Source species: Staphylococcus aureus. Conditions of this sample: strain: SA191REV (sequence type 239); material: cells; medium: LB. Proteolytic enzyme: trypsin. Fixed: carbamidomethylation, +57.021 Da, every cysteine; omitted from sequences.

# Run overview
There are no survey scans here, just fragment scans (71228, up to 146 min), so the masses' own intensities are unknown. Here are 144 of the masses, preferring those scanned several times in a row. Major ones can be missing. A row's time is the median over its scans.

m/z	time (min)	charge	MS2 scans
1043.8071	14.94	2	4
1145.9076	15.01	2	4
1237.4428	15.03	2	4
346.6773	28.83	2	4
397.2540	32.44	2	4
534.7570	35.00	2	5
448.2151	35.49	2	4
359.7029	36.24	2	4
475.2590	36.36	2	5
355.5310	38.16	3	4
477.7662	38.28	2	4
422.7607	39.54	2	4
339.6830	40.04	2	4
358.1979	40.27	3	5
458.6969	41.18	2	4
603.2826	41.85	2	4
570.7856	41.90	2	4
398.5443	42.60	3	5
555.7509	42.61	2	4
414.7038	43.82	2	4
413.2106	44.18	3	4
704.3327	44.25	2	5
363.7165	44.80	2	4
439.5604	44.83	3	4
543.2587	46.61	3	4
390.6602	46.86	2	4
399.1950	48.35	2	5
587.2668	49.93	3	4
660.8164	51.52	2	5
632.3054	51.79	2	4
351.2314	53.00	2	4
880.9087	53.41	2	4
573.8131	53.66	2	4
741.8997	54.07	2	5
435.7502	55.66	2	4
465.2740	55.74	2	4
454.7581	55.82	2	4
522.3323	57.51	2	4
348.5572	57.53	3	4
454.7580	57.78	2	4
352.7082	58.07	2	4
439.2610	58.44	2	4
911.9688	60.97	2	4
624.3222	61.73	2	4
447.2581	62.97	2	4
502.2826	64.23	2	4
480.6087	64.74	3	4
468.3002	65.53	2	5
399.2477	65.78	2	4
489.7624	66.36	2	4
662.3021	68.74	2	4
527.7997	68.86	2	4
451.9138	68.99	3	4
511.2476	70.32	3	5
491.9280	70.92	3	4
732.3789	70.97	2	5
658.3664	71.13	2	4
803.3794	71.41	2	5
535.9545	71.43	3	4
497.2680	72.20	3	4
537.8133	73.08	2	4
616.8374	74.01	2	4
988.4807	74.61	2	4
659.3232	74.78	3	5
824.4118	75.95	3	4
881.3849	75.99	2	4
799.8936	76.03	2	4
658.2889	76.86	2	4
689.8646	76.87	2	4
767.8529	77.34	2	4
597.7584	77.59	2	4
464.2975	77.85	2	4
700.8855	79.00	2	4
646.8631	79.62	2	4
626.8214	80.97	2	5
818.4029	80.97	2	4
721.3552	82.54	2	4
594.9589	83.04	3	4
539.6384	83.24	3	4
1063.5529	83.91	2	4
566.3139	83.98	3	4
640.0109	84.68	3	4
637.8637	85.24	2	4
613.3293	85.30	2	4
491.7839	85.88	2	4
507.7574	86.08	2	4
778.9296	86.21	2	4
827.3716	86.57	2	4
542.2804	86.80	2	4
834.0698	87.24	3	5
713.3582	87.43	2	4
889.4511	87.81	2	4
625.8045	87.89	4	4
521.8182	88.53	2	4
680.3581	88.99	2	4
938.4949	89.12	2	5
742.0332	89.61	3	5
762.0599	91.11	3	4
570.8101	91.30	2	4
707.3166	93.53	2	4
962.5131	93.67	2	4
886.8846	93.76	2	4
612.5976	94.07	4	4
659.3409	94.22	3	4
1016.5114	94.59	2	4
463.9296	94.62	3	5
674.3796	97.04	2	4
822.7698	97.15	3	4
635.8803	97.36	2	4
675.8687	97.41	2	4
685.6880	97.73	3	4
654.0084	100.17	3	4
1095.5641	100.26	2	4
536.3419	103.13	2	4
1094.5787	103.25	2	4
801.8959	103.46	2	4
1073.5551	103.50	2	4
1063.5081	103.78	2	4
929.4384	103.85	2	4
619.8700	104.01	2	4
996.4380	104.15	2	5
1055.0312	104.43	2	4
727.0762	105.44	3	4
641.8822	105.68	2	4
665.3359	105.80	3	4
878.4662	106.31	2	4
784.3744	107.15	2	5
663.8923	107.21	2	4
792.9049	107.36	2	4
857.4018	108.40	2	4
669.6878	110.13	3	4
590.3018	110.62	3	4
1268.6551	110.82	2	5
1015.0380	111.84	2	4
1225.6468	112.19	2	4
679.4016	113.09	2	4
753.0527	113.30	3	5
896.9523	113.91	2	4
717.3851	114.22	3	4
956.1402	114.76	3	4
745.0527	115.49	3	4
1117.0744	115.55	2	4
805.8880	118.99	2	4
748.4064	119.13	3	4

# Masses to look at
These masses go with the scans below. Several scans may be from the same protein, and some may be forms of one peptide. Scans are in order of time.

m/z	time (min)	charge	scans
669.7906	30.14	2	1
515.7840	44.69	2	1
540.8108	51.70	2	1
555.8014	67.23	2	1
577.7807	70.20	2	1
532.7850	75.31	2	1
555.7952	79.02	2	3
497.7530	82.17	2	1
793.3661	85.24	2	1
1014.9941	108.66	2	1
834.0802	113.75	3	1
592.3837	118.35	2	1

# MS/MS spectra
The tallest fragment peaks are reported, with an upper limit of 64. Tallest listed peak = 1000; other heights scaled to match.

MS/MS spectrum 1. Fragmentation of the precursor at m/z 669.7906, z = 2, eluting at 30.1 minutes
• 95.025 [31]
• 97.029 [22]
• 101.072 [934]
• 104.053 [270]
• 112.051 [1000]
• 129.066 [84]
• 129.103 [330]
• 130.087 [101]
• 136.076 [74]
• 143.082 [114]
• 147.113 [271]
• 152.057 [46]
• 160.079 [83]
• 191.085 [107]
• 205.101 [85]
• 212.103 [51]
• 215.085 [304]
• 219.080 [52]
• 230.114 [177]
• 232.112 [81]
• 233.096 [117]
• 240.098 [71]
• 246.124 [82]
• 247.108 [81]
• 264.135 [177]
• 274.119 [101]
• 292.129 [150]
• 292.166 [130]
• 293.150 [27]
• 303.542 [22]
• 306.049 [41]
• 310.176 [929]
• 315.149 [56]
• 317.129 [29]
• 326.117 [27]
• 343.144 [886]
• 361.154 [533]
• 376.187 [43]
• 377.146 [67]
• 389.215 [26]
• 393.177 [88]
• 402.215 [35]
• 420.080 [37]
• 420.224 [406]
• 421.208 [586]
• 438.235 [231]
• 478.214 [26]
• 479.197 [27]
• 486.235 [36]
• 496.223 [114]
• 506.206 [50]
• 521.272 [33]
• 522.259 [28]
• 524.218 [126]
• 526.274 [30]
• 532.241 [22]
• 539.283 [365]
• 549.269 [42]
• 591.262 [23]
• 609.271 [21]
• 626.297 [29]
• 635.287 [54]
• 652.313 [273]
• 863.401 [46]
Rank 1: SMEQSSYHNQK
ID confidence: 90%
Protein: ABC transporter ATP-binding protein (abc-f, A0A1S6CRE2)
Ions assigned: y1 147.113, y3 389.215, y4 526.274, y7 863.401, b2 219.080, y1-H2O 129.103, y1-NH3 130.087, a2 191.085, immonium Q 101.072, immonium M 104.053, immonium Y 136.076

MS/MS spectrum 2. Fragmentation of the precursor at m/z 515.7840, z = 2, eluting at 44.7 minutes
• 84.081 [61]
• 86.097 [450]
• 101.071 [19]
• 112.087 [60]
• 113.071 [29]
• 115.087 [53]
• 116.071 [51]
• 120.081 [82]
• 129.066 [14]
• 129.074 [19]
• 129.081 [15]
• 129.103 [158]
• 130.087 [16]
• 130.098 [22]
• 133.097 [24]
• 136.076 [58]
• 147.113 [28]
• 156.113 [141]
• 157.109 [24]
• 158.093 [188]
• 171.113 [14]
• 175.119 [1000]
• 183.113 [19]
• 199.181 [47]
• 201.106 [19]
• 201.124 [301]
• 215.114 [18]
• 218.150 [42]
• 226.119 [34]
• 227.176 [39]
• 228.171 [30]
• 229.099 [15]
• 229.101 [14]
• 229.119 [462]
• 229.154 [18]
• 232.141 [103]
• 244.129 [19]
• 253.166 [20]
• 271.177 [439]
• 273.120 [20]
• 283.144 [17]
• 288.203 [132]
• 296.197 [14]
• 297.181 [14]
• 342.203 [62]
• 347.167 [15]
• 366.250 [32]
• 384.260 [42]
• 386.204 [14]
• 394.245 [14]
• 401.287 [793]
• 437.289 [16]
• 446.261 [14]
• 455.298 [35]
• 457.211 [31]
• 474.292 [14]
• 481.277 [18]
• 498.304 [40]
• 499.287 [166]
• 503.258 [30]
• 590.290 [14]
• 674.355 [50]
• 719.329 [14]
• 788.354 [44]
Rank 1: IDKPMLDAK
ID confidence: 99%
Protein: ABC transporter ATP-binding protein (abc-f, A0A1S6CRE2)
Ions assigned: y1 147.113, y2 218.150, y4 446.261, y6 674.355, b2 229.119, y1-H2O 129.103, y1-NH3 130.087, a2 201.124, PMLD internal 457.211, immonium K-NH3 84.081, immonium L/I 86.097

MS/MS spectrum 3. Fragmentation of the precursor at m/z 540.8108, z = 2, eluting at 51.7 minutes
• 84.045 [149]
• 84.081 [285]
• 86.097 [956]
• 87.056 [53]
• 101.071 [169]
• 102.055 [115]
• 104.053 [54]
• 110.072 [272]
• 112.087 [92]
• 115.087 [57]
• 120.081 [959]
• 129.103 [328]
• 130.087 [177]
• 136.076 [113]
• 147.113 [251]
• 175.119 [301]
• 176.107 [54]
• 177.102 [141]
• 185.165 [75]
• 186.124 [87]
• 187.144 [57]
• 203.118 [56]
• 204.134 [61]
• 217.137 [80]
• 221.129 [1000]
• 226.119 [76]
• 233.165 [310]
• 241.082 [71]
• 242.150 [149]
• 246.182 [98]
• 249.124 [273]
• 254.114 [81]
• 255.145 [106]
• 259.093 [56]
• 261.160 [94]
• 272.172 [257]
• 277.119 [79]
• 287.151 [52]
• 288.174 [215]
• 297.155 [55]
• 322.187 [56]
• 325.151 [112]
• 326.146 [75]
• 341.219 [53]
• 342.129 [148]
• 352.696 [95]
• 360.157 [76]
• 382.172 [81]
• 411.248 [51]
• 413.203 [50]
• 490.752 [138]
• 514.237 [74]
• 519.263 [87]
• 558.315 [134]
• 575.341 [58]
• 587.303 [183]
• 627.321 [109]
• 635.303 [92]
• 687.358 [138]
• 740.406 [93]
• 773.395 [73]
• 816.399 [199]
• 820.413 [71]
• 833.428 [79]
Rank 1: GAIVIISHDR
ID confidence: 99%
Protein: ABC transporter ATP-binding protein (abc-f, A0A1S6CRE2)
Ions assigned: y1 175.119, y4 514.237, y5 627.321, y6 740.406, b3 242.150, b4 341.219, a2 101.071, immonium L/I 86.097, immonium H 110.072, immonium R-NH3 112.087

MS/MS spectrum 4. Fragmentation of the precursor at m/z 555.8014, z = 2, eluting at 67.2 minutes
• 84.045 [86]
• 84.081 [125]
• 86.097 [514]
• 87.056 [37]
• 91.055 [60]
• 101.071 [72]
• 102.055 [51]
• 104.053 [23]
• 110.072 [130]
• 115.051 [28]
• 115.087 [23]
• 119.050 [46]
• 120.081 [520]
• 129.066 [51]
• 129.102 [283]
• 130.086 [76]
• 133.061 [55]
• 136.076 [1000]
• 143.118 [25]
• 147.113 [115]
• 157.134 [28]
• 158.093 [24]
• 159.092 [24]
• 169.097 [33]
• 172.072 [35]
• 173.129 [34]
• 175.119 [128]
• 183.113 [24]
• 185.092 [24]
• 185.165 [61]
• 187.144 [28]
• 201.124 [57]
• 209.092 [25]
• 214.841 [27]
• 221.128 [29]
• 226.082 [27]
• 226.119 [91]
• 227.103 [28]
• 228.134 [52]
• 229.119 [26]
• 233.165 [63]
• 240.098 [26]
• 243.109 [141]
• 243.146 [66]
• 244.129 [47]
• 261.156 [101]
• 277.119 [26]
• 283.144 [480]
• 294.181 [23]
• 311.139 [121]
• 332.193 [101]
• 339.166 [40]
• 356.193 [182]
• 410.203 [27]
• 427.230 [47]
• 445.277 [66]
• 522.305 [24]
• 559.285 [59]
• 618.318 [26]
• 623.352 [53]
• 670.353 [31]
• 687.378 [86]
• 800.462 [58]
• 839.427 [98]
Rank 1: YFINQLANK
ID confidence: 99%
Protein: ABC transporter ATP-binding protein (abc-f, A0A1S6CRE2)
Ions assigned: y1 147.113, y2 261.156, y3 332.193, y4 445.277, y6 687.378, y7 800.462, b2 311.139, y1-H2O 129.102, y1-NH3 130.086, y2-H2O 243.146, y2-NH3 244.129, y6-NH3 670.353, a2 283.144, IN internal 228.134, NQ internal 243.109, INQ internal 356.193, NQLA internal 427.230, immonium Q-NH3 84.045, immonium K-NH3 84.081, immonium L/I 86.097, immonium N 87.056, immonium Q 101.071, immonium F 120.081, immonium Y 136.076

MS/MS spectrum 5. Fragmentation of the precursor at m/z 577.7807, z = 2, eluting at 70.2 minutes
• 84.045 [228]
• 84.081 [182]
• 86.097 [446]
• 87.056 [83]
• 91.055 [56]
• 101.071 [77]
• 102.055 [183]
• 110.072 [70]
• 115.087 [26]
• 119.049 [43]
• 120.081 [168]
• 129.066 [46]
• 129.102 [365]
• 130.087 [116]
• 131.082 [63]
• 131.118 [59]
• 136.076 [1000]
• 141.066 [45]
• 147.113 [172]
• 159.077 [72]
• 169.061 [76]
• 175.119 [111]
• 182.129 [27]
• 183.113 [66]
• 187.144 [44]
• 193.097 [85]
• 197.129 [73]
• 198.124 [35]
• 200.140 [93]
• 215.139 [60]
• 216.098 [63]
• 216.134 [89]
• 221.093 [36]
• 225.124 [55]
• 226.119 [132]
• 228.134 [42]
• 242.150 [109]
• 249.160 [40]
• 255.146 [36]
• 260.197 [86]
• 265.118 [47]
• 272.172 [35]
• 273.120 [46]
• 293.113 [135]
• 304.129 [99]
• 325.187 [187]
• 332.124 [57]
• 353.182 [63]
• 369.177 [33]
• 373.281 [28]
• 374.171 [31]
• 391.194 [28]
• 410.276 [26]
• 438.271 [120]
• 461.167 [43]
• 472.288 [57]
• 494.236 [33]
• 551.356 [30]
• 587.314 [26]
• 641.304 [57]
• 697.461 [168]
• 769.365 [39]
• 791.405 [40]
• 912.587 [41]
Rank 1: SANIQFGFDR
ID confidence: 99%
Protein: ABC transporter ATP-binding protein (abc-f, A0A1S6CRE2)
Ions assigned: y1 175.119, y4 494.236, y5 641.304, y6 769.365, b2 159.077, b3 273.120, b2-H2O 141.066, b4-NH3 369.177, a2 131.082, immonium Q-NH3 84.045, immonium L/I 86.097, immonium N 87.056, immonium Q 101.071, immonium F 120.081

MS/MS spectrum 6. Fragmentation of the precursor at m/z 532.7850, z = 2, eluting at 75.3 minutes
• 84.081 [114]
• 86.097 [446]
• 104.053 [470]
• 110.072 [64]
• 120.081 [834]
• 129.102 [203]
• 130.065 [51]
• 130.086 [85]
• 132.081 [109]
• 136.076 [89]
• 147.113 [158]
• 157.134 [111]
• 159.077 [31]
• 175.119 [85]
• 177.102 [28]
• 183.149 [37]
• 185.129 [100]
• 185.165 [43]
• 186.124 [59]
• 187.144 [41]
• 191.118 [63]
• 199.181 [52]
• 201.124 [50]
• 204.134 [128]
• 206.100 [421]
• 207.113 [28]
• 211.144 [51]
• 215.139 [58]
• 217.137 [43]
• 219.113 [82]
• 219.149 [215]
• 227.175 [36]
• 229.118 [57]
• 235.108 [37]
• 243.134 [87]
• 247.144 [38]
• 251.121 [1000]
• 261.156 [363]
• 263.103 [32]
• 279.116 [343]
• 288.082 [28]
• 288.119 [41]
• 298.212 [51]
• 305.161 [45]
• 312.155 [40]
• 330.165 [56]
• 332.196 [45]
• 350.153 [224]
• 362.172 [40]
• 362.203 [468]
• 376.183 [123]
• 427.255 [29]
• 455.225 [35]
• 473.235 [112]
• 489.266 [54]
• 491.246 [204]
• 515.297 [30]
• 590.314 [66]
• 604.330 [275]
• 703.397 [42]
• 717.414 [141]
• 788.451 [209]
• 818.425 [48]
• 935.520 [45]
Rank 1: VFDLTIDGGK
ID confidence: 99%
Protein: ABC transporter ATP-binding protein (abc-f, A0A1S6CRE2)
Ions assigned: y1 147.113, y2 204.134, y3 261.156, y4 376.183, y5 489.266, y6 590.314, y7 703.397, y8 818.425, b2 247.144, b3 362.172, y1-H2O 129.102, y1-NH3 130.086, y2-H2O 186.124, a2 219.149, DLT-H2O internal 312.155, DLT internal 330.165, immonium K-NH3 84.081, immonium L/I 86.097, immonium F 120.081
Likely interfering peptide: MFAIIETGGK, 2+, precursor 533.78. Ions: b2 279.116, b3 350.153, y4 362.203, y5 491.246, y6 604.330, y7 717.414, y8 788.451, y9 935.520

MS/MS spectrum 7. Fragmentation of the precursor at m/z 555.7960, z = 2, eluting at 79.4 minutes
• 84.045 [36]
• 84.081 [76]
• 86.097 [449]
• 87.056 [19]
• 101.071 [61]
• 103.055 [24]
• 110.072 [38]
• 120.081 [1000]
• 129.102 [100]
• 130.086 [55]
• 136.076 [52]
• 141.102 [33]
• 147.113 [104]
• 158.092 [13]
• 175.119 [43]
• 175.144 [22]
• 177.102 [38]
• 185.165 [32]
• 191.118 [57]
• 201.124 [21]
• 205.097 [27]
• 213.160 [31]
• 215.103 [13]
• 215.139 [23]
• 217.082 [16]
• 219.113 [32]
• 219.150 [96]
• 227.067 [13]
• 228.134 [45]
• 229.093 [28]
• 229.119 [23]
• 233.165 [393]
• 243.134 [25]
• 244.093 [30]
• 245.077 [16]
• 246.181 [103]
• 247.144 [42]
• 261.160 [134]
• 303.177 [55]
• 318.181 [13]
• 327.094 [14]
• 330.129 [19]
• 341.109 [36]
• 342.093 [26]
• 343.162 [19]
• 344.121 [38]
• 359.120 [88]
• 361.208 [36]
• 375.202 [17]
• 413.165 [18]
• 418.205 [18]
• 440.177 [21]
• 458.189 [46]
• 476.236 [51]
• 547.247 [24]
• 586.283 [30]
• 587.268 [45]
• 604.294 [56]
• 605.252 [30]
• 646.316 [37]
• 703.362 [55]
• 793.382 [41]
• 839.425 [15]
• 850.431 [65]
Rank 1: FLFVQDDVK
ID confidence: 99%
Protein: ABC transporter ATP-binding protein (abc-f, A0A1S6CRE2)
Ions assigned: y1 147.113, y2 246.181, y3 361.208, y4 476.236, y5 604.294, y6 703.362, y7 850.431, b2 261.160, y1-H2O 129.102, y1-NH3 130.086, y5-H2O 586.283, y5-NH3 587.268, a2 233.165, DV internal 215.103, FV-CO internal 219.150, VQ internal 228.134, QD internal 244.093, FV internal 247.144, DDV internal 330.129, VQD internal 343.162, QDD internal 359.120, FVQ internal 375.202, VQDD internal 458.189, immonium Q-NH3 84.045, immonium K-NH3 84.081, immonium L/I 86.097, immonium Q 101.071, immonium F 120.081

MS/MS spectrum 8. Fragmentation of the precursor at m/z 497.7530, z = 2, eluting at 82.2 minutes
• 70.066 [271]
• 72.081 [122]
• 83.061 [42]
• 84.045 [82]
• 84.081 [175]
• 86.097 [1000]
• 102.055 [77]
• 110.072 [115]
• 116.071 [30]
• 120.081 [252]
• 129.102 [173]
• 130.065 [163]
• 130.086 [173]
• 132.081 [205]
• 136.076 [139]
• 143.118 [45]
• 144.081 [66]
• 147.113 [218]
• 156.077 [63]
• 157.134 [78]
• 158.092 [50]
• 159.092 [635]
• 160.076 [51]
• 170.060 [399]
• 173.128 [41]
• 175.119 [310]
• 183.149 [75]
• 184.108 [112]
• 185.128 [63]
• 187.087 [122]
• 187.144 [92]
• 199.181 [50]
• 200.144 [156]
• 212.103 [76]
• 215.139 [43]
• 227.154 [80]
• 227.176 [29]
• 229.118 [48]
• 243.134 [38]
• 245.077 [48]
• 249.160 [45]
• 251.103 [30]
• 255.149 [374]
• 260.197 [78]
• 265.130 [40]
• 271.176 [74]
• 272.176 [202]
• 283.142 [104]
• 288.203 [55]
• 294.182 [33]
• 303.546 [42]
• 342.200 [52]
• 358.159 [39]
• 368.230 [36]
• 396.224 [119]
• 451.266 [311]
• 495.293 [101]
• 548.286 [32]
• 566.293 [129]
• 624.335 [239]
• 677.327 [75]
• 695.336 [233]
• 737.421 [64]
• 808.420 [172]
Rank 1: WLEDYLR
ID confidence: 99%
Protein: ABC transporter ATP-binding protein (abc-f, A0A1S6CRE2)
Ions assigned: y1 175.119, y2 288.203, y3 451.266, y4 566.293, y5 695.336, y6 808.420, y1-NH3 158.092, y2-NH3 271.176, y4-H2O 548.286, y5-H2O 677.327, a2 272.176, LED internal 358.159, immonium E-H2O 84.045, immonium L/I 86.097, immonium E 102.055, immonium Y 136.076, immonium W 159.092

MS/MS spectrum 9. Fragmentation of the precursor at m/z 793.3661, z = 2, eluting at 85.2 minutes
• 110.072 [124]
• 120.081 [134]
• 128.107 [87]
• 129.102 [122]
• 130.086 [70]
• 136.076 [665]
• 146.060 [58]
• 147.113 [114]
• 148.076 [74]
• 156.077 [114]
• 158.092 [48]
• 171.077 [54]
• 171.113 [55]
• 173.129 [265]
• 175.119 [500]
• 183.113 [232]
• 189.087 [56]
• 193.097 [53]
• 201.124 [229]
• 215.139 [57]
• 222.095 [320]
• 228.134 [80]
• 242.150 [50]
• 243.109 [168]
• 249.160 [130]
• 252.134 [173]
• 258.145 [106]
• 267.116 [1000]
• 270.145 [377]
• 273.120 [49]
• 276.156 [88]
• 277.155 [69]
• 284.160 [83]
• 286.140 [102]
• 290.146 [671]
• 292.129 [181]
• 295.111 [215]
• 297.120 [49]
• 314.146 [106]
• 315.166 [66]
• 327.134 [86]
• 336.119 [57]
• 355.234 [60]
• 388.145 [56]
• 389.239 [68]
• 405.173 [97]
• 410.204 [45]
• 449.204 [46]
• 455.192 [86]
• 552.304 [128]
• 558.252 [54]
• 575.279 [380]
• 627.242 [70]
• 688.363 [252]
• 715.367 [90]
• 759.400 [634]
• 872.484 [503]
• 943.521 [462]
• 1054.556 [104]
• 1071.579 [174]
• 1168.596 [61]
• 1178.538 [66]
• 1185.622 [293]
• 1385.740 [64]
Rank 1: MYLGDYQYYIEK
ID confidence: 99%
Protein: ABC transporter ATP-binding protein (abc-f, A0A1S6CRE2)
Ions assigned: y1 147.113, y2 276.156, y3 389.239, y4 552.304, y5 715.367, y9 1178.538, b2 295.111, y1-H2O 129.102, y1-NH3 130.086, y2-H2O 258.145, a2 267.116, LGD internal 286.140, GDY internal 336.119, YLGD internal 449.204, YQY internal 455.192, immonium Y 136.076

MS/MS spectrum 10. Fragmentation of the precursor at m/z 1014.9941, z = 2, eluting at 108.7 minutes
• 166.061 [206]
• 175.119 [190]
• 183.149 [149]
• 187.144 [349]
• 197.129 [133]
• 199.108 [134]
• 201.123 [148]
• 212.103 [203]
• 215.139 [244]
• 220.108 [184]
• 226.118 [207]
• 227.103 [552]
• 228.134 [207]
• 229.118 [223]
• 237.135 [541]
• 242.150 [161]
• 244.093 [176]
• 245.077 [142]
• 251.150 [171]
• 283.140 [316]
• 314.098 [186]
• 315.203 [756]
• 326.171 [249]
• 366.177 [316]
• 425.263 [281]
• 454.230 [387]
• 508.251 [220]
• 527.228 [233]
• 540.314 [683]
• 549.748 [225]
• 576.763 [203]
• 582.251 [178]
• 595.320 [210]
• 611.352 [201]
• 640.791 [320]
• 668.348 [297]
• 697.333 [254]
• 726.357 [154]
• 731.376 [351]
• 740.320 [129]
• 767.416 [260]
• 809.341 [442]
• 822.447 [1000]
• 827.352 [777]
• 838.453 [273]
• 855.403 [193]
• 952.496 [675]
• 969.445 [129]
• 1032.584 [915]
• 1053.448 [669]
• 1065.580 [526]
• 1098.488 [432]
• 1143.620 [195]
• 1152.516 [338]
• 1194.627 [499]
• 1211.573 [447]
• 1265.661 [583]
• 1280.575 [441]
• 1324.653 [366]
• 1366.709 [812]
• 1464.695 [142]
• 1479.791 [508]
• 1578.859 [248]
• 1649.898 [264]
Rank 1: TILDYVWDQYPLMNEK as its M+1 isotope
ID confidence: 50%
Alternative assignments: VSFDVDNSEGKVEVFTTR (confidence 15%)
Protein: ABC transporter ATP-binding protein (abc-f, A0A1S6CRE2), if the peptide is right
Ions assigned (best match): y6 731.376, b2 215.139, b2-H2O 197.129, b10-NH3 1280.575, a2 187.144

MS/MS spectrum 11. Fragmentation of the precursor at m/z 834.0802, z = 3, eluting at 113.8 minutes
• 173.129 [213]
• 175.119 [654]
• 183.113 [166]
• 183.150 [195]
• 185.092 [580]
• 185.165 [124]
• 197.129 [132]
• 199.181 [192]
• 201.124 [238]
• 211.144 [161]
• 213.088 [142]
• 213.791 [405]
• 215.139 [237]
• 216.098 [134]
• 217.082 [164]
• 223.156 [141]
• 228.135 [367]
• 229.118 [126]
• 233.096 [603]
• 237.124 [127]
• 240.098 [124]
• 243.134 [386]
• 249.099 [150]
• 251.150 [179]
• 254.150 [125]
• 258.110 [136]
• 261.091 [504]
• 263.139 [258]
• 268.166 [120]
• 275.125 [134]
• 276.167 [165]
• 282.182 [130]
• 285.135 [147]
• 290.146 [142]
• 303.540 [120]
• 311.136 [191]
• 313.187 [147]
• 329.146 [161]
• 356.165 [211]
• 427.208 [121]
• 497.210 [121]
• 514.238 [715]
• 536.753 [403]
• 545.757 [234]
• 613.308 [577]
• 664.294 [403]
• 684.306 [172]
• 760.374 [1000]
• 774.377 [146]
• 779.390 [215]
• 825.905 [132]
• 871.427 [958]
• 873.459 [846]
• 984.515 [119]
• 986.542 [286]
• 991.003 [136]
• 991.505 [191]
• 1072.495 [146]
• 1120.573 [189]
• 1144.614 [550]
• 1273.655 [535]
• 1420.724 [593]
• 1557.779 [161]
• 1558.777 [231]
Rank 1: EMLEQALQHFEGTILFVSHDR
ID confidence: 99%
Protein: ABC transporter ATP-binding protein (abc-f, A0A1S6CRE2)
Ions assigned: y1 175.119, y2 290.146, y3 427.208, y4 514.238, y5 613.308, y6 760.374, y7 873.459, y8 986.542, y10 1144.614, y11 1273.655, y12 1420.724, y13 1557.779, y13 2+ 779.390, y19 2+ 1120.573, b2 261.091, y4-NH3 497.210, y17-NH3 2+ 991.003, b3-H2O 356.165, b6-H2O 684.306, a2 233.096, TI-H2O internal 197.129, TI internal 215.139, EQ-H2O internal 240.098, LE internal 243.134, EQ internal 258.110, HF internal 285.135, EQA-H2O internal 311.136, QAL internal 313.187, EQA internal 329.146, y17-NH3 2+ 13C 991.505, y13 13C 1558.777

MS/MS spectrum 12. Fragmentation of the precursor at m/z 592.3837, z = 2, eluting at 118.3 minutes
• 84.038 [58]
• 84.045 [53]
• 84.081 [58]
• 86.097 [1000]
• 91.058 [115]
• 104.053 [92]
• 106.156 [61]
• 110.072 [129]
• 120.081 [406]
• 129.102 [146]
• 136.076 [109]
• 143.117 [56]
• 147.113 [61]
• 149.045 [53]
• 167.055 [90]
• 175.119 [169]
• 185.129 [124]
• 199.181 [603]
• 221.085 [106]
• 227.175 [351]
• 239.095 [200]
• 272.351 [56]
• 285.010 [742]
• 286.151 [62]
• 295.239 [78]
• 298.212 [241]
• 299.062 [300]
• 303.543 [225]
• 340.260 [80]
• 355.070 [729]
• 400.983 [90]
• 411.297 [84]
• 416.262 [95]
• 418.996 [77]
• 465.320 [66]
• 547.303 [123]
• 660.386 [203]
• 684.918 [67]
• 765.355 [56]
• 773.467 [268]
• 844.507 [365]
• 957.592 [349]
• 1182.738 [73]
Rank 1: LLLALLMLQR
ID confidence: 99%
Protein: ABC transporter ATP-binding protein (abc-f, A0A1S6CRE2)
Ions assigned: y1 175.119, y3 416.262, y4 547.303, y5 660.386, y6 773.467, y7 844.507, y8 957.592, b2 227.175, b3 340.260, b4 411.297, y2-NH3 286.151, a2 199.181, LA internal 185.129, LLA internal 298.212, immonium Q-NH3 84.045, immonium L/I 86.097, immonium M 104.053

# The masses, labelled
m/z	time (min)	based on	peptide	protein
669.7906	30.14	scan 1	SMEQSSYHNQK	abc-f
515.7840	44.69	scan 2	IDKPMLDAK	abc-f
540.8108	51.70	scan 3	GAIVIISHDR	abc-f
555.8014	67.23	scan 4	YFINQLANK	abc-f
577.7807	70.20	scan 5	SANIQFGFDR	abc-f
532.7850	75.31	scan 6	VFDLTIDGGK	abc-f
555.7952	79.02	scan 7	FLFVQDDVK	abc-f
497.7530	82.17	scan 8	WLEDYLR	abc-f
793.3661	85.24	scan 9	MYLGDYQYYIEK	abc-f
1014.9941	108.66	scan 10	TILDYVWDQYPLMNEK as its M+1 isotope (uncertain)	abc-f, if the peptide is right
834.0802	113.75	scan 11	EMLEQALQHFEGTILFVSHDR	abc-f
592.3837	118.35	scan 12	LLLALLMLQR	abc-f

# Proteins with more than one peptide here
- Scans 1, 2, 3, 4, 5, 6, 7, 8, 9, 11 and 12: 11 peptides of ABC transporter ATP-binding protein (abc-f, A0A1S6CRE2). These scans cover residues 204-210, 214-223, 306-324, 433-441, 455-464, 483-534 and 558-568 of its 642 residues. Scan 10 may belong here too.